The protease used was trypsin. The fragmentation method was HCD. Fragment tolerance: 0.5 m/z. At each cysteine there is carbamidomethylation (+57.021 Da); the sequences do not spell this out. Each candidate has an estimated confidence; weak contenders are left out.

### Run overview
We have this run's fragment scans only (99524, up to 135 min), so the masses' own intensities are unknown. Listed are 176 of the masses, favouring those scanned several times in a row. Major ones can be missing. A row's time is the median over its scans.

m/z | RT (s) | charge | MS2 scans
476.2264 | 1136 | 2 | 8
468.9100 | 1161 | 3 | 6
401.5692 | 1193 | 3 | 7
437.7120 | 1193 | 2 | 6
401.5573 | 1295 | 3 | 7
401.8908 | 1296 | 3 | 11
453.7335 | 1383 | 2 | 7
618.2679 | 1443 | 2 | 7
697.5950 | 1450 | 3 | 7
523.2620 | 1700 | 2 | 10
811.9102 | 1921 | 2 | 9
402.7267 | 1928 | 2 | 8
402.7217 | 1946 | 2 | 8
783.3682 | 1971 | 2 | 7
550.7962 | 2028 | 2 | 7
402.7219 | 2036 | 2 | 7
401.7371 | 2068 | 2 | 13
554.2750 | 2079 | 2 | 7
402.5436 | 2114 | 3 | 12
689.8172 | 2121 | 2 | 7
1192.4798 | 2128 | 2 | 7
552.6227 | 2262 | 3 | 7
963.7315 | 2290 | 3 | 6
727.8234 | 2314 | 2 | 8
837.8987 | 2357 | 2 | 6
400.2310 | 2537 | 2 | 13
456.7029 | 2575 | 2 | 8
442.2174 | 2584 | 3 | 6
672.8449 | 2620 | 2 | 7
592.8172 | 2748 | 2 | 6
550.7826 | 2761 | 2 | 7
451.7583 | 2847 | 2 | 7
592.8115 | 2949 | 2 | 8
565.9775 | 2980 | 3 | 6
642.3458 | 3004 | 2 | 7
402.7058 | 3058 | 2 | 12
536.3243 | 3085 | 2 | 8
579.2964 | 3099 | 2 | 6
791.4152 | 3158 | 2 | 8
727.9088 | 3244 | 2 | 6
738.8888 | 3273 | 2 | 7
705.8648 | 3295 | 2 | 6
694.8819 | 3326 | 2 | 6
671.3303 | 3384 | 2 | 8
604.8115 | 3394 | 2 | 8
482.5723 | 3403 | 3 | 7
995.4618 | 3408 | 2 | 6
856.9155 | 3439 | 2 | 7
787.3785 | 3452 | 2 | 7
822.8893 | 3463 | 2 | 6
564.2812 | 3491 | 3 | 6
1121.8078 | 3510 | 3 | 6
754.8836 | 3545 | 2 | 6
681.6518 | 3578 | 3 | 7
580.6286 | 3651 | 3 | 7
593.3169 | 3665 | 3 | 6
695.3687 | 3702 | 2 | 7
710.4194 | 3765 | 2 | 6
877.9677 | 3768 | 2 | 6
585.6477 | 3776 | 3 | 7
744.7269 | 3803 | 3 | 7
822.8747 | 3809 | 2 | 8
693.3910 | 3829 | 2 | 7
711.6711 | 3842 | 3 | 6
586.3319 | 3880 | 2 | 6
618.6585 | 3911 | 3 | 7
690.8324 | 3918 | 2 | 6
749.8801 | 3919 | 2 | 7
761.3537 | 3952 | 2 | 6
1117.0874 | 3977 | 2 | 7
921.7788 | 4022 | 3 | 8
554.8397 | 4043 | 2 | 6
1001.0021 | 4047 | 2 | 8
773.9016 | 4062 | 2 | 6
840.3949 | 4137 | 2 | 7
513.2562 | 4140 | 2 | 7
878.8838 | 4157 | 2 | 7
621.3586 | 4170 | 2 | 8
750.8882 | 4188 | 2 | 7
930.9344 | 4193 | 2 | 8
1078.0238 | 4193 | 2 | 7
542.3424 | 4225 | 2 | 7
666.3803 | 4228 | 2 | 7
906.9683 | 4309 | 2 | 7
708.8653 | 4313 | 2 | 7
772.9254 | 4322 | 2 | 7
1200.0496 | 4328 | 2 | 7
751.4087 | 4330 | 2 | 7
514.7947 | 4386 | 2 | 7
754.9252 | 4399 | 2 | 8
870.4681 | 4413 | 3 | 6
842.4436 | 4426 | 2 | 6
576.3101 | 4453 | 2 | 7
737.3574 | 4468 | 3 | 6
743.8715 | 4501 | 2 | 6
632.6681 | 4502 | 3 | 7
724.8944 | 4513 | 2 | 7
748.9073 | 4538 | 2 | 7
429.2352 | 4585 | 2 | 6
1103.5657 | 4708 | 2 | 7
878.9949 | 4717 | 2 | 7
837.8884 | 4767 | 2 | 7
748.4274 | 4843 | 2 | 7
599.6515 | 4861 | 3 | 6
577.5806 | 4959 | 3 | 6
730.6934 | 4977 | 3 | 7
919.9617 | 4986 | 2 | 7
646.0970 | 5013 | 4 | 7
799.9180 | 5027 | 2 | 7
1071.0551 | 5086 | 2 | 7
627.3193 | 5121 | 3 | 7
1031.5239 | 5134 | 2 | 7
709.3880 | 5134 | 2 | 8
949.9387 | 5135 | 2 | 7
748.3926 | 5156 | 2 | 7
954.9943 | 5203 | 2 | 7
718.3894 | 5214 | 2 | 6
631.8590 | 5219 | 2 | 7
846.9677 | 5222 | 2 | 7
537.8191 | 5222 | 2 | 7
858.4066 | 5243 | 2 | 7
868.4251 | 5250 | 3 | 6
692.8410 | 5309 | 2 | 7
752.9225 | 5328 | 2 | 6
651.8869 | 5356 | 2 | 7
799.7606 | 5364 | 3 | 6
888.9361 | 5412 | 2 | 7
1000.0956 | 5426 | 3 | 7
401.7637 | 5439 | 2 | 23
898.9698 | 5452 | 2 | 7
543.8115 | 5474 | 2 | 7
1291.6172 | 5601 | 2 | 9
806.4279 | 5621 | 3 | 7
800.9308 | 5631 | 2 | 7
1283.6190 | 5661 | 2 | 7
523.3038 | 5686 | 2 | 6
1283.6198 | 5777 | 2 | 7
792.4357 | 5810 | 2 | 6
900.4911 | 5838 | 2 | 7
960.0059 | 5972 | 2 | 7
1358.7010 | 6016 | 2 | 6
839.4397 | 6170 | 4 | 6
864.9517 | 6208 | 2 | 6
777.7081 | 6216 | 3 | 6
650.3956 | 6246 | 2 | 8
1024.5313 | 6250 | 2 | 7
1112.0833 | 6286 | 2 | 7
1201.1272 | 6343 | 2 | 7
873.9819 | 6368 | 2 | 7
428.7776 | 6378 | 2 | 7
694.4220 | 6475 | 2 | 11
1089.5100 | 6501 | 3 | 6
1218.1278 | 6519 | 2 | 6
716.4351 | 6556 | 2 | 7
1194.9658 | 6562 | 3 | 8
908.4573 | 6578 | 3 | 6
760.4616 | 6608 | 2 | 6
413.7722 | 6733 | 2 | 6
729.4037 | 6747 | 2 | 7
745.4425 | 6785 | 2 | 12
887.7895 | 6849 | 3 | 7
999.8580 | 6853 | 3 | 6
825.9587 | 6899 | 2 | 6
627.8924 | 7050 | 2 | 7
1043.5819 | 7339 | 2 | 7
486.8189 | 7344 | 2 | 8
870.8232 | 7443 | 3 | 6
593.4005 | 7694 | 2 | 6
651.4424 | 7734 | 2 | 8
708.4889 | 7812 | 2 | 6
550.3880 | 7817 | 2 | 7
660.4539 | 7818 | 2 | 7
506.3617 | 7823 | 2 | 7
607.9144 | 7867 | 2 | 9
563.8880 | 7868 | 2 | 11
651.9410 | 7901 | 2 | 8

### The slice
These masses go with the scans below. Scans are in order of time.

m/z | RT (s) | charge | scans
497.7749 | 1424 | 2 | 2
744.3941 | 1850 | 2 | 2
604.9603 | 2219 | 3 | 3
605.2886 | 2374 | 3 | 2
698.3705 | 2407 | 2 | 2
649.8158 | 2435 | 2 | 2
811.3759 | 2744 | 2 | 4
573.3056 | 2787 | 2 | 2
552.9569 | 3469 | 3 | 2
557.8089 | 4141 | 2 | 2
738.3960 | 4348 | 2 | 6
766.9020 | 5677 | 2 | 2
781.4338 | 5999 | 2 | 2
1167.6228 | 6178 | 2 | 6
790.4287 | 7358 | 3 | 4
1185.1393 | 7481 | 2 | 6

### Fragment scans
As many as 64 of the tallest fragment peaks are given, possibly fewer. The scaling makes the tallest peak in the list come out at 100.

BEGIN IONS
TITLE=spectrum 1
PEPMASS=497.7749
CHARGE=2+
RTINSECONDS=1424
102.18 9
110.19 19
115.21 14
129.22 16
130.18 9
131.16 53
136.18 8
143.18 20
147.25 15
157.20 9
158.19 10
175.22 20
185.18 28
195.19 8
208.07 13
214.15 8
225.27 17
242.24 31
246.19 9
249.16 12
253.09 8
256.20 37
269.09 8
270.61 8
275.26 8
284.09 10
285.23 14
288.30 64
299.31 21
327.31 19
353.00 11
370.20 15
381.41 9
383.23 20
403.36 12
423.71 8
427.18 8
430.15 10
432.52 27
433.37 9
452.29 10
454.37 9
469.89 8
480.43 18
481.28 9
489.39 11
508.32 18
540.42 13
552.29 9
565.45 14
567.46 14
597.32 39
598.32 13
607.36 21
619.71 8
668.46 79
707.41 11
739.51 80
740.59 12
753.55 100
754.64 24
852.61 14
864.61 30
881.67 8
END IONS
Labelled peaks:
y1 175.22
y2 288.30
y3 403.36
y4 540.42
y5 597.32
y6 668.46
y7 739.51
y8 852.61
b2 143.18
b3 256.20
b4 327.31
b8 707.41
y1-18 157.20
y1-17 158.19
a2 115.21
a4 or y5^2+ 299.31
imm. H 110.19
y5 M+1 598.32
y7 M+1 740.59
Putative peptide: AALAAGHDIR
Est. probability: 99%

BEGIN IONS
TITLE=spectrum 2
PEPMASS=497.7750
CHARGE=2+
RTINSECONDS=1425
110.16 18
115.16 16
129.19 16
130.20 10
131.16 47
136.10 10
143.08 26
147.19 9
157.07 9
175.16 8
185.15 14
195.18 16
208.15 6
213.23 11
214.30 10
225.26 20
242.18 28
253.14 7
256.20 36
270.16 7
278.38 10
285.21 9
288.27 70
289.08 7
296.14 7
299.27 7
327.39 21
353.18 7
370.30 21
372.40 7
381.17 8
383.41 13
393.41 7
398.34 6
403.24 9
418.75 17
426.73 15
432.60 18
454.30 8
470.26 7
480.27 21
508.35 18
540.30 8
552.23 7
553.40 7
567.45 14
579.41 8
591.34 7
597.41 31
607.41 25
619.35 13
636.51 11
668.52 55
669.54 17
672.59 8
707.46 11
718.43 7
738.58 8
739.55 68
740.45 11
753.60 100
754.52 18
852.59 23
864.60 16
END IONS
Same precursor as scan 1 and at about the same time. Shared peaks include scan 1's y1, y2, y3, y4, y5, y6, y7 and y8.
Labelled peaks:
y1 175.16
y2 288.27
y3 403.24
y4 540.30
y5 597.41
y6 668.52
y7 739.55
y8 852.59
b2 143.08
b3 256.20
b4 327.39
b5 398.34
b8 707.46
y2-18 270.16
y5-18 579.41
a2 115.16
y7^2+ or a5 370.30
imm. H 110.16
y6 M+1 669.54
y7 M+1 740.45
Putative peptide: AALAAGHDIR
Est. probability: 99%

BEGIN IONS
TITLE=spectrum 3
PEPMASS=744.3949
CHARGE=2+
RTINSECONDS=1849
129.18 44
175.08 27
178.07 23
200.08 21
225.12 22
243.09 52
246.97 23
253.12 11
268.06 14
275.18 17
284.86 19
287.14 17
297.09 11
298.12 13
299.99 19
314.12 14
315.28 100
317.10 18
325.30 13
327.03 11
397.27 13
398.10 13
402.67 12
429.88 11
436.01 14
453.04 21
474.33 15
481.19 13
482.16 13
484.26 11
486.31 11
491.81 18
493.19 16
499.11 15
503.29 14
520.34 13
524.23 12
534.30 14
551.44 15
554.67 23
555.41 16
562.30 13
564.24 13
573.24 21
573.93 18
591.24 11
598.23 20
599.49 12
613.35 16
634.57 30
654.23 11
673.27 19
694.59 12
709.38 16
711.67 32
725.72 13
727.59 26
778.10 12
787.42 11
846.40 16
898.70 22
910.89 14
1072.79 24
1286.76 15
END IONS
Labelled peaks:
y1 175.08
y4 474.33
y5 573.24
y11 1072.79
b3 287.14
b4-18 398.10
Putative peptide: TKGEAGTGNVVEAVR
Est. probability: 45%

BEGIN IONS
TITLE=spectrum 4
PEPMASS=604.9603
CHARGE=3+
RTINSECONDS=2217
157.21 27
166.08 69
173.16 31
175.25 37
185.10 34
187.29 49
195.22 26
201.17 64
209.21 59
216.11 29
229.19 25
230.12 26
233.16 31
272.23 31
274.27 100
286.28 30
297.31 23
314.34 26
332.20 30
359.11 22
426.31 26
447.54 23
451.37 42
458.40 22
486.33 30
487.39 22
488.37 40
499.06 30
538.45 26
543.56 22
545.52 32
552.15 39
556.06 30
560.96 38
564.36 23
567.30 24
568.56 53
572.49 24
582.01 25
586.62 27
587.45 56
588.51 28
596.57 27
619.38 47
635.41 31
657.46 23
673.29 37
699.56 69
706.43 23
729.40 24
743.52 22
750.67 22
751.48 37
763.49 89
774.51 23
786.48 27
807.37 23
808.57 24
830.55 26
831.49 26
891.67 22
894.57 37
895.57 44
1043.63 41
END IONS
Labelled peaks:
y1 175.25
y2 274.27
y3^2+ 195.22
y4 488.37
y5 635.41
y6 706.43
y7 763.49
y8 891.67
b2 209.21
b4 451.37
b5 538.45
b7 751.48
y1-18 157.21
b6-18 619.38
Putative peptide: AHLESVNNGQGAM(+15.99)VDVR
Est. probability: 99%

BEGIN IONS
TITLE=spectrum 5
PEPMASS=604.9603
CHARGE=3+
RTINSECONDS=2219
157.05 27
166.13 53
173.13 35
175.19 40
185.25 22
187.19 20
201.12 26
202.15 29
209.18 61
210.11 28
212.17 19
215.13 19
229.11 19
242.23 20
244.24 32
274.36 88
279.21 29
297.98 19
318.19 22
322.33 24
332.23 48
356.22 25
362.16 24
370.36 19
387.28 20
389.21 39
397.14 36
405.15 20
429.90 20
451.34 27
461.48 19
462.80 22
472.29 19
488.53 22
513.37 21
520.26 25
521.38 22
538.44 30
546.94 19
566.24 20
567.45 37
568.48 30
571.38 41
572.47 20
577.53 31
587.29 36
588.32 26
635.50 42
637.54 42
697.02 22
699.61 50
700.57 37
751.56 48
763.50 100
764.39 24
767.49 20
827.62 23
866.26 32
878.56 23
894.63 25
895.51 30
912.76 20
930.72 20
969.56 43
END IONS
The same precursor as scan 4 and at about the same time. Recurring here: scan 4's b4, b5, b7, y1, y2, y4, y5 and y7.
Labelled peaks:
y1 175.19
y2 274.36
y4 488.53
y5 635.50
y7 763.50
b2 209.18
b3 322.33
b4 451.34
b5 538.44
b6 637.54
b7 751.56
y7 M+1 764.39
Putative peptide: AHLESVNNGQGAM(+15.99)VDVR
Est. probability: 99%

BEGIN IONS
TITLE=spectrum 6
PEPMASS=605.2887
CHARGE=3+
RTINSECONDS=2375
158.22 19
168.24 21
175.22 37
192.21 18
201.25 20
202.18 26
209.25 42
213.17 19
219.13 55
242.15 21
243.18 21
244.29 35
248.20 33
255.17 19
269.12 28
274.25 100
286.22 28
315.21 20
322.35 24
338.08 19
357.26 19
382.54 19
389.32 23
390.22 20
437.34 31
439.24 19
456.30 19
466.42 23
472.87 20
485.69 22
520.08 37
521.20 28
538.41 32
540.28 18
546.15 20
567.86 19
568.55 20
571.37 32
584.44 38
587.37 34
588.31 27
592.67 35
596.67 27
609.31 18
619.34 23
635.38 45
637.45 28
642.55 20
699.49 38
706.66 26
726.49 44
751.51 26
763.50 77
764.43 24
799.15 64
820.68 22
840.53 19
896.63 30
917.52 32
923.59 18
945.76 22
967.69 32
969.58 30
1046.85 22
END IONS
Compared with scan 4, the neutral mass is about 0.99 Da heavier. The peaks in common include scan 4's b2, b5, b7, y1, y2, y5 and y7.
Labelled peaks:
y1 175.22
y2 274.25
y3 389.32
y5 635.38
y7 763.50
y7^2+ 382.54
b2 209.25
b3 322.35
b5 538.41
b6 637.45
b7 751.51
b9 923.59
b16^2+ 820.68
y1-17 158.22
b6-18 619.34
y7 M+1 764.43
Putative peptide: AHLESVNN(+0.98)GQGAM(+15.99)VDVR
Est. probability: 90%

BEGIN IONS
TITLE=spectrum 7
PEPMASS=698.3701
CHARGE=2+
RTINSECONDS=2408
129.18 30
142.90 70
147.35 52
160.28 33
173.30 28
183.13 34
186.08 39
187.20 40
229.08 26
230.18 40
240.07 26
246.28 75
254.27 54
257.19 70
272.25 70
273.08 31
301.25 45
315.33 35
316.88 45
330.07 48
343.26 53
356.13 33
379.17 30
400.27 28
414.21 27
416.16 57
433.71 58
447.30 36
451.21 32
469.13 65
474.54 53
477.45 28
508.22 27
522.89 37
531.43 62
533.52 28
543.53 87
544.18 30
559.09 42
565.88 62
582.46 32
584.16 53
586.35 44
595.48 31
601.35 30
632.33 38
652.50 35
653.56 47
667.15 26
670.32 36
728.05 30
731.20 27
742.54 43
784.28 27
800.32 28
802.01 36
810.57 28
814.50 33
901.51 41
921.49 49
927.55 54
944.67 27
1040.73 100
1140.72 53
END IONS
Labelled peaks:
y2 272.25
y5 586.35
y7 814.50
y8 927.55
y9 1040.73
b2 186.08
b3 257.19
b4 356.13
b6 582.46
b8 810.57
y2-18 254.27
b3-17 240.07
a3 229.08
Putative peptide: NAAVIINNQGEPR
Est. probability: 99%

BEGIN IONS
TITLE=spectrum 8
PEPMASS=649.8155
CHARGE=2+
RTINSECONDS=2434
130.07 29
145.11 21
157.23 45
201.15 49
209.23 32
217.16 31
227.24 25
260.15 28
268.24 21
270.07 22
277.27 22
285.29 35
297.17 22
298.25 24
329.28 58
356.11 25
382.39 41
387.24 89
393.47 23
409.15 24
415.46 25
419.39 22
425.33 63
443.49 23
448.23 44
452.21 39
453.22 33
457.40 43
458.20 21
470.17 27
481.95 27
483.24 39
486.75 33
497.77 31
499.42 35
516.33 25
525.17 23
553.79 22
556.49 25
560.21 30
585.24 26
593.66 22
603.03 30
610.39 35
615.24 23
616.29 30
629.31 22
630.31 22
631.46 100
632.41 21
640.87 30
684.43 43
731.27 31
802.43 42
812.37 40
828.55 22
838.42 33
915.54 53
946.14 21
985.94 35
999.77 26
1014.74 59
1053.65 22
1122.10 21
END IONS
Labelled peaks:
y3 329.28
y4 457.40
y5 556.49
y6 684.43
y7 812.37
b5 615.24
y1-18 157.23
b4-17 470.17
parent-18^2+ 640.87
Putative peptide: QGDWQQVQPGR
Est. probability: 90%

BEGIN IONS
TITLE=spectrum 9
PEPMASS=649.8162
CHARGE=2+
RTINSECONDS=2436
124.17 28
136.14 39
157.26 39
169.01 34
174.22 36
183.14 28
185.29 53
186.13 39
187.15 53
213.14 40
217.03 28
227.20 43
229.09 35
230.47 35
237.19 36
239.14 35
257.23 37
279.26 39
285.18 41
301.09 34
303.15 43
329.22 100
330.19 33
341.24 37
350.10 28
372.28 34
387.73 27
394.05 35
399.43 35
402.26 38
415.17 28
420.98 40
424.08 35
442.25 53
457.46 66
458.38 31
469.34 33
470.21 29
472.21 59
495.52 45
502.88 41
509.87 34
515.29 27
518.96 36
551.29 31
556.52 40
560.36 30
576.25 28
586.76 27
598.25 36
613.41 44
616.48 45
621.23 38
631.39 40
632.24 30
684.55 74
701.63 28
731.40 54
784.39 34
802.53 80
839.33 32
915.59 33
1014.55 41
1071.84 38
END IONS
The same precursor as scan 8 and at about the same time. Recurring here: that scan's y3, y4, y5 and y6.
Labelled peaks:
y3 329.22
y4 457.46
y5 556.52
y6 684.55
b3 301.09
y1-18 157.26
b4-18 469.34
Putative peptide: QGDWQQVQPGR
Est. probability: 90%

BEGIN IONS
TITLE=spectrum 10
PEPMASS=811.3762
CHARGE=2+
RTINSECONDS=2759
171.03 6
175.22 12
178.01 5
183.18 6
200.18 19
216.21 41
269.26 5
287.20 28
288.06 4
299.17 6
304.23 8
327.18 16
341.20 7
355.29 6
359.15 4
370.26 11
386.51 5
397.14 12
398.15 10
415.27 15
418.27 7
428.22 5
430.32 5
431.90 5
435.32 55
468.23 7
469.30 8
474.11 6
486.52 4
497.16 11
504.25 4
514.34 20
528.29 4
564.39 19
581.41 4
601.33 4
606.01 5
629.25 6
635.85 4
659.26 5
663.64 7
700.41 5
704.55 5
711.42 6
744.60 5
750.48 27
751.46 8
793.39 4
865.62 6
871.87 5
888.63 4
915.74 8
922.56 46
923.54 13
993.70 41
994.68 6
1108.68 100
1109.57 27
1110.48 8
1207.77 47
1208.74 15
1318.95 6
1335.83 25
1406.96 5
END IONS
Labelled peaks:
y1 175.22
y3 435.32
y4 564.39
y6 750.48
y7 865.62
y8 922.56
y9 993.70
y10 1108.68
y11 1207.77
y12 1335.83
b3 216.21
b4 287.20
b5 415.27
b6 514.34
b7 629.25
b8 700.41
y3-17 418.27
b4-18 269.26
b5-18 397.14
a7 601.33
y9^2+ or b6-17 497.16
y6 M+1 751.46
y8 M+1 923.54
y9 M+1 994.68
y10 M+1 1109.57
y11 M+1 1208.74
Putative peptide: SGAAQVDAGDSVEPYR
Est. probability: 99%

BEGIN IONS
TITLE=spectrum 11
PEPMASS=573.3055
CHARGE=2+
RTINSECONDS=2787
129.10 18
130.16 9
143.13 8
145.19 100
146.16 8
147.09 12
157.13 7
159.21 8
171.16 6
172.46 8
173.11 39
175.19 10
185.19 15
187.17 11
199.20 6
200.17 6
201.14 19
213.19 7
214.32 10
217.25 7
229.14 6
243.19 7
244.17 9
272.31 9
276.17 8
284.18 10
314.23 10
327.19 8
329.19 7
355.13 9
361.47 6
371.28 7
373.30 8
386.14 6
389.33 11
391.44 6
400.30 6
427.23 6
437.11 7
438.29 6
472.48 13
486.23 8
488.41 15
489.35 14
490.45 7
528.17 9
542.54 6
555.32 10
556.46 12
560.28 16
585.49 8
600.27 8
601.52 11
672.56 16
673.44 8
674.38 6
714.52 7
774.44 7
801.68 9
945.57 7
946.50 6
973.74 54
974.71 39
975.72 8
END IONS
Labelled peaks:
y1 147.09
y2 276.17
y3 389.33
y4 488.41
y5 601.52
y6 672.56
y7 801.68
y9 973.74
b2 173.11
y1-18 129.10
y3-18 371.28
b4-18 327.19
a2 145.19
y6 M+1 673.44
y9 M+1 974.71
Putative peptide: TAGDEALVIEK
Est. probability: 99%

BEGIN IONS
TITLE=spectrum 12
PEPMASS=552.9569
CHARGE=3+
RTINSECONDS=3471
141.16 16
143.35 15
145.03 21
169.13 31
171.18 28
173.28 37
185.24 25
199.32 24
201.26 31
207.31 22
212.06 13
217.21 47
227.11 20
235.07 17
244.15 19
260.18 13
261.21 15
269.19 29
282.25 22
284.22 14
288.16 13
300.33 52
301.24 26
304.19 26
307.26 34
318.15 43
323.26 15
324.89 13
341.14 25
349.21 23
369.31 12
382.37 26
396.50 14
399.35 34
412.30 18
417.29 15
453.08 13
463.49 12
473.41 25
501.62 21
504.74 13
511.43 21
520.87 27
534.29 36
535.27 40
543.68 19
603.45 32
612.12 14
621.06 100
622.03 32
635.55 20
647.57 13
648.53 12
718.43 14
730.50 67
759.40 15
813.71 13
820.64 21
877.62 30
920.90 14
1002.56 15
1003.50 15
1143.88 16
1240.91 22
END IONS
Labelled peaks:
y6 730.50
y7^3+ 282.25
y11 1240.91
y11^2+ 621.06
b2 217.21
b3 318.15
b4 417.29
Putative peptide: TDTVPADNIENAIKR
Est. probability: 98%

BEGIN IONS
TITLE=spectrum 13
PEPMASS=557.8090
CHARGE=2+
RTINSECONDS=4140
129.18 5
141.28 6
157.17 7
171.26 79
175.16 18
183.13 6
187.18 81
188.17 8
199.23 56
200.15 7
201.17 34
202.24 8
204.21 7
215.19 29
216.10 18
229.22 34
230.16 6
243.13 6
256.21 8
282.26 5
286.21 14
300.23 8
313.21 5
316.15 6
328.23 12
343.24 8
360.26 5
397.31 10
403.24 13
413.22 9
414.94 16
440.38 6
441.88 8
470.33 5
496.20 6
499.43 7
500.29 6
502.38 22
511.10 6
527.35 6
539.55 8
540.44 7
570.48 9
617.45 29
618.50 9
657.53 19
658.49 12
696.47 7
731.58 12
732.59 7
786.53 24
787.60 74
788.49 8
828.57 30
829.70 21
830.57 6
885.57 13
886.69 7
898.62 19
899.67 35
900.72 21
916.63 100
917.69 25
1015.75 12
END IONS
Labelled peaks:
y1 175.16
y3 403.24
y4 502.38
y5 617.45
y7 787.60
y8 916.63
y9 1015.75
b2 199.23
b3 328.23
y1-18 157.17
y8-18 898.62
a2 171.26
a3 300.23
a5 470.33
y5 M+1 618.50
y7 M+1 788.49
y8 M+1 917.69
Putative peptide: VVEGLDVLDR
Est. probability: 99%

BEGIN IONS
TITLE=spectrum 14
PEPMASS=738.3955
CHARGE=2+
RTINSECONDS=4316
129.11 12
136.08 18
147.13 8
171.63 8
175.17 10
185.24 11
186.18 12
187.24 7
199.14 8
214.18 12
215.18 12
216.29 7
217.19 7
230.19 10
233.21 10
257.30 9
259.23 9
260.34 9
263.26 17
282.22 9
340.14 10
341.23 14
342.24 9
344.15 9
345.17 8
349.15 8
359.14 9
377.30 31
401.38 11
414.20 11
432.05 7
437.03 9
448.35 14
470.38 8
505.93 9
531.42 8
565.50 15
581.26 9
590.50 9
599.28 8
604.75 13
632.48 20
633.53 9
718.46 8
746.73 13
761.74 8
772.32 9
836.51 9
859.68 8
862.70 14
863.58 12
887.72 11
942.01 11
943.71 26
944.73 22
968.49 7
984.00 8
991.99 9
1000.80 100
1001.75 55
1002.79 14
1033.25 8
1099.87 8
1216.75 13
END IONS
Labelled peaks:
y1 175.17
y5 531.42
y6 632.48
y9 943.71
y10 1000.80
y11 1099.87
b2 263.26
b3 377.30
a3 349.15
a4 448.35
y6 M+1 633.53
y10 M+1 1001.75
Putative peptide: FDNVGPTITGSVIR
Est. probability: 99%

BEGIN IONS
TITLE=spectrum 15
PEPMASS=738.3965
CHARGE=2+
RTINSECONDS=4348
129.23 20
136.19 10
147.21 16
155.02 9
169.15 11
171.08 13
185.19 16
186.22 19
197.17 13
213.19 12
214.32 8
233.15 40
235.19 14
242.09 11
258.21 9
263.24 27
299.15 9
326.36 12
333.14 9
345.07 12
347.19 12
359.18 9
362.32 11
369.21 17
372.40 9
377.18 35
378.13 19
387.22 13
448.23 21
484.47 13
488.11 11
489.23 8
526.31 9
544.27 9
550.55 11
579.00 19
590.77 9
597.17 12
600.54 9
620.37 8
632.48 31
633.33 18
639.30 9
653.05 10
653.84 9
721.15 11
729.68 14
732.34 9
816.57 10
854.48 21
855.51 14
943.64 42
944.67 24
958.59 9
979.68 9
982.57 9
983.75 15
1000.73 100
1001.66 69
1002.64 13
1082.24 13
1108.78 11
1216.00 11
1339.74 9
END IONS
The same precursor as scan 14. Recurring here: that scan's b2, b3, y6, y9 and y10.
Labelled peaks:
y3 387.22
y6 632.48
y9 943.64
y10 1000.73
y11^2+ 550.55
b2 263.24
b3 377.18
y10-18 982.57
b3-18 359.18
a2 235.19
a4 448.23
parent-18^2+ 729.68
y9 M+1 944.67
y10 M+1 1001.66
Putative peptide: FDNVGPTITGSVIR
Est. probability: 99%

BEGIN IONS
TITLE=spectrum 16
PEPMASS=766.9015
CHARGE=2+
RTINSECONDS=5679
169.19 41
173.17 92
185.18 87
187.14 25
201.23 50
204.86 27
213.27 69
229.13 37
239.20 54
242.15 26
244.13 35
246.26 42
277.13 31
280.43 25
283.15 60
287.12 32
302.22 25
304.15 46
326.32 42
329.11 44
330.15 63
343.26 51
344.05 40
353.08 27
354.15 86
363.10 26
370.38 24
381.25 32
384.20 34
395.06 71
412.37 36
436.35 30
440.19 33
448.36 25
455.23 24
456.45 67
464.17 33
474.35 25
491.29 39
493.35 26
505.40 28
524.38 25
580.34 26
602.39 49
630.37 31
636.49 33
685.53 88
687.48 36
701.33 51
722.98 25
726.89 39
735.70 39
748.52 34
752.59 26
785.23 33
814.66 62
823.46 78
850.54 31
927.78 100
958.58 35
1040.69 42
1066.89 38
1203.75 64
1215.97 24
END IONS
Labelled peaks:
y2 246.26
y3 343.26
y4 456.45
y6 685.53
y7 814.66
y8 927.78
y9 1040.69
y10 1203.75
y10^2+ 602.39
b2 201.23
b3 330.15
b4 493.35
a2 173.17
a3 302.22
Putative peptide: SLEYLLENDLPAR
Est. probability: 99%

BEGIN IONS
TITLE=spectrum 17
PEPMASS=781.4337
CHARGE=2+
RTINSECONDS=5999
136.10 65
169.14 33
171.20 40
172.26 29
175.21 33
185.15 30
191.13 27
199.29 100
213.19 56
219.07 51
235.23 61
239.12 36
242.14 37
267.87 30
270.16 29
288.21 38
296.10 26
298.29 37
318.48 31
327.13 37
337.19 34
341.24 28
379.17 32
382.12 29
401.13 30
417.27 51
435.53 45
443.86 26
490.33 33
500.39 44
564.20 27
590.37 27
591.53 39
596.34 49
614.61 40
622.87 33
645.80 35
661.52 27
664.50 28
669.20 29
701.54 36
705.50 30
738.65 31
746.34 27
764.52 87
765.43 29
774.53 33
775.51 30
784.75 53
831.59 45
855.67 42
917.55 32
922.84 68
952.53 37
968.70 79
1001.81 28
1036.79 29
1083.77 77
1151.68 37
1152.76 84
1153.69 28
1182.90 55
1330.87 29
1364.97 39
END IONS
Labelled peaks:
y1 175.21
y2 288.21
y6 590.37
y7 661.52
y8 774.53
y10 1036.79
y11 1151.68
b2 199.29
b3 298.29
a2 171.20
a3 or y2-18 270.16
Putative peptide: VVVIDDFLASGGTLR
Est. probability: 90%

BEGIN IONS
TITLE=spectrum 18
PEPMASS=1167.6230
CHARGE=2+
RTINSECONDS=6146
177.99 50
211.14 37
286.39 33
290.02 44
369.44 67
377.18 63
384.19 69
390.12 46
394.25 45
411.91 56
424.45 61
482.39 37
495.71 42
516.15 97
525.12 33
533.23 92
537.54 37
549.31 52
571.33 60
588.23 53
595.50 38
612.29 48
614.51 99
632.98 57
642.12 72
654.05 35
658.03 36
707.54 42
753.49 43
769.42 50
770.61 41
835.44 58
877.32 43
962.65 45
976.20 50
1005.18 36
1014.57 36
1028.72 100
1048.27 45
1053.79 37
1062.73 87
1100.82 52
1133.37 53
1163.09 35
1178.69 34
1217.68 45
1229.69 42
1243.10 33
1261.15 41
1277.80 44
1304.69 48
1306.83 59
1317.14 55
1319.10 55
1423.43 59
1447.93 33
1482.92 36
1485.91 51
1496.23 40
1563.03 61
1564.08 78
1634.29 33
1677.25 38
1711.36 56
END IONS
Labelled peaks:
y3 369.44
y4 482.39
y12 1306.83
y12^2+ 654.05
y15 1564.08
y16 1677.25
y20^2+ 1062.73
b2 211.14
b10 1028.72
b7-18 753.49
Putative peptide: LPEGCTLAADPELTVVSVLPPR
Est. probability: 90%

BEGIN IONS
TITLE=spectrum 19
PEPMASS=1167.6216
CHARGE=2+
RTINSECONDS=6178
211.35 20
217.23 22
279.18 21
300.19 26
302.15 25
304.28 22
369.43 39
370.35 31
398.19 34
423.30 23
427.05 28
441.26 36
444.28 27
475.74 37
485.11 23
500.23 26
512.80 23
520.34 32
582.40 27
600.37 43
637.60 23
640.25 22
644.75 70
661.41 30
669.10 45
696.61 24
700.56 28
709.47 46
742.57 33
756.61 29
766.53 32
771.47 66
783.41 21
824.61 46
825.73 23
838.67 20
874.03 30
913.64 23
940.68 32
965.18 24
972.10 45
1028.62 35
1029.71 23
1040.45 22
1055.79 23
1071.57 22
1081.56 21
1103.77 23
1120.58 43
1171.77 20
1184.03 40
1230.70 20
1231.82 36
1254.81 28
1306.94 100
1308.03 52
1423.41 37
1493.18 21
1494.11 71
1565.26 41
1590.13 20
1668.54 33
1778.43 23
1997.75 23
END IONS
The same precursor as scan 18. The peaks in common include scan 18's b2, b10, y3 and y12.
Labelled peaks:
y3 369.43
y12 1306.94
y14 1493.18
b2 211.35
b7 771.47
b9 913.64
b10 1028.62
b12 1254.81
b6-18 640.25
b8-18 824.61
b8-18 M+1 825.73
b10 M+1 1029.71
y12 M+1 1308.03
Putative peptide: LPEGCTLAADPELTVVSVLPPR
Est. probability: 90%

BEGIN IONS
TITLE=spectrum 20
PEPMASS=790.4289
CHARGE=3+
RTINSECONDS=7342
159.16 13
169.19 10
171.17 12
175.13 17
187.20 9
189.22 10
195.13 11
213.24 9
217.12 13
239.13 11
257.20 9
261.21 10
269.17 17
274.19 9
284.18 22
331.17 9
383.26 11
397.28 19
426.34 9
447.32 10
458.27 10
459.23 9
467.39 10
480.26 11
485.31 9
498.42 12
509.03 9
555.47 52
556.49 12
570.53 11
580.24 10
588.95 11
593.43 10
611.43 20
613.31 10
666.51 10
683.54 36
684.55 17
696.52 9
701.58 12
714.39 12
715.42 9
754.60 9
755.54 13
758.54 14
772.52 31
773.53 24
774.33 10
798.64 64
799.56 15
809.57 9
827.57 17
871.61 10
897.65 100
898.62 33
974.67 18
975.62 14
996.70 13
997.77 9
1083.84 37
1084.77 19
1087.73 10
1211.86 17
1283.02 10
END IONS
Labelled peaks:
y1 175.13
y2 274.19
y4 458.27
y5 555.47
y6 683.54
y7 798.64
y8 897.65
y9 996.70
y10 1083.84
y11 1211.86
y12 1283.02
b2 217.12
b6 613.31
b7 714.39
b8 827.57
b9 974.67
b10 1087.73
b11^2+ 580.24
y2-17 257.20
y6-17 666.51
b7-18 696.52
b8-18 809.57
a2 189.22
y5 M+1 556.49
y6 M+1 684.55
y7 M+1 799.56
y8 M+1 898.62
b9 M+1 975.62
y9 M+1 997.77
y10 M+1 1084.77
Putative peptide: TDPADLTLFLAQSVVDQPALVR
Est. probability: 99%

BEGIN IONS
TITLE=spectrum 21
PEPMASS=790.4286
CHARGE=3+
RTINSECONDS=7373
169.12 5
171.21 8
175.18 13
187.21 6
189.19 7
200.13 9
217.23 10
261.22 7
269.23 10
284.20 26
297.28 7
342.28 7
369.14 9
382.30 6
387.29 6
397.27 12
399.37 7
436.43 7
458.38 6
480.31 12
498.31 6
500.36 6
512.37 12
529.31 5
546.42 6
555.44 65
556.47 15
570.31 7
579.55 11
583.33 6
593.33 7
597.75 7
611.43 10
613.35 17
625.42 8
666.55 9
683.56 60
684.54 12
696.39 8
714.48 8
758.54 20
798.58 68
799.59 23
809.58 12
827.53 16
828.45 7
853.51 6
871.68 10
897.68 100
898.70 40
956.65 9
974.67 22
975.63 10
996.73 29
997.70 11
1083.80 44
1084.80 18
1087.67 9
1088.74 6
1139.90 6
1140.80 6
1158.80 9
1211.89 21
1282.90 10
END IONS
Same precursor as scan 20. Shared peaks include that scan's y5, y6, y7, y8, y9, y10, y11 and y12.
Labelled peaks:
y1 175.18
y3 387.29
y4 458.38
y5 555.44
y6 683.56
y6^2+ 342.28
y7 798.58
y8 897.68
y9 996.73
y10 1083.80
y11 1211.89
y12 1282.90
b2 217.23
b5 500.36
b6 613.35
b7 714.48
b8 827.53
b9 974.67
b10 1087.67
b11 1158.80
y6-17 666.55
b7-18 696.39
b8-18 809.58
a2 189.19
b9-18 or b18^2+ 956.65
y5 M+1 556.47
y6 M+1 684.54
b8 M+1 828.45
y8 M+1 898.70
b9 M+1 975.63
y9 M+1 997.70
y10 M+1 1084.80
b10 M+1 1088.74
Putative peptide: TDPADLTLFLAQSVVDQPALVR
Est. probability: 99%

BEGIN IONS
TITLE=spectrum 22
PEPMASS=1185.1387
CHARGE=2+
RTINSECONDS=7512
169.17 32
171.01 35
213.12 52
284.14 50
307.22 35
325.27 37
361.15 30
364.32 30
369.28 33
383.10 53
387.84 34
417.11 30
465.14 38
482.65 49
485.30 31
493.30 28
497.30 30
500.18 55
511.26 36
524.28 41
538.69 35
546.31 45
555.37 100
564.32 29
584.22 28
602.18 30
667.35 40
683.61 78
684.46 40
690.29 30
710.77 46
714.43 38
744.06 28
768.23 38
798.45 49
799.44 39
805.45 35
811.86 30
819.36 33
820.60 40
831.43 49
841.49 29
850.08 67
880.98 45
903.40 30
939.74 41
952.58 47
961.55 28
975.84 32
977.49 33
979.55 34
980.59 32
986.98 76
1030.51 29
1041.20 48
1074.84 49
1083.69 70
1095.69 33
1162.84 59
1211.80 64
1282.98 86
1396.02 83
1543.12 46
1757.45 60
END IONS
Same neutral mass as scan 21, in a different charge state, but 2 min later. Recurring here: that scan's b5, b7, y5, y6, y7, y10, y11 and y12.
Labelled peaks:
y5 555.37
y6 683.61
y7 798.45
y10 1083.69
y11 1211.80
y12 1282.98
y13 1396.02
y14 1543.12
b5 500.18
b7 714.43
y6 M+1 684.46
Putative peptide: TDPADLTLFLAQSVVDQPALVR
Est. probability: 99%

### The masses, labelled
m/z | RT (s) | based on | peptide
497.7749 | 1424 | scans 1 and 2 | AALAAGHDIR
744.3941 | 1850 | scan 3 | TKGEAGTGNVVEAVR (only a guess)
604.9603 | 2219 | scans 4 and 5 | AHLESVNNGQGAM(+15.99)VDVR
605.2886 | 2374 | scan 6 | AHLESVNN(+0.98)GQGAM(+15.99)VDVR
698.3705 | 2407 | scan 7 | NAAVIINNQGEPR
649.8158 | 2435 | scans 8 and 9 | QGDWQQVQPGR
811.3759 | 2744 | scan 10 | SGAAQVDAGDSVEPYR
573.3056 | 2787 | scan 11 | TAGDEALVIEK
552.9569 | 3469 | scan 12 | TDTVPADNIENAIKR
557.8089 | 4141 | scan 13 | VVEGLDVLDR
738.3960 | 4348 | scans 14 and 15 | FDNVGPTITGSVIR
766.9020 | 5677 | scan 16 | SLEYLLENDLPAR
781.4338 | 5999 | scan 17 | VVVIDDFLASGGTLR
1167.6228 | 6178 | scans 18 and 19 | LPEGCTLAADPELTVVSVLPPR
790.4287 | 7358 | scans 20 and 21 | TDPADLTLFLAQSVVDQPALVR
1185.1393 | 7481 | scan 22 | TDPADLTLFLAQSVVDQPALVR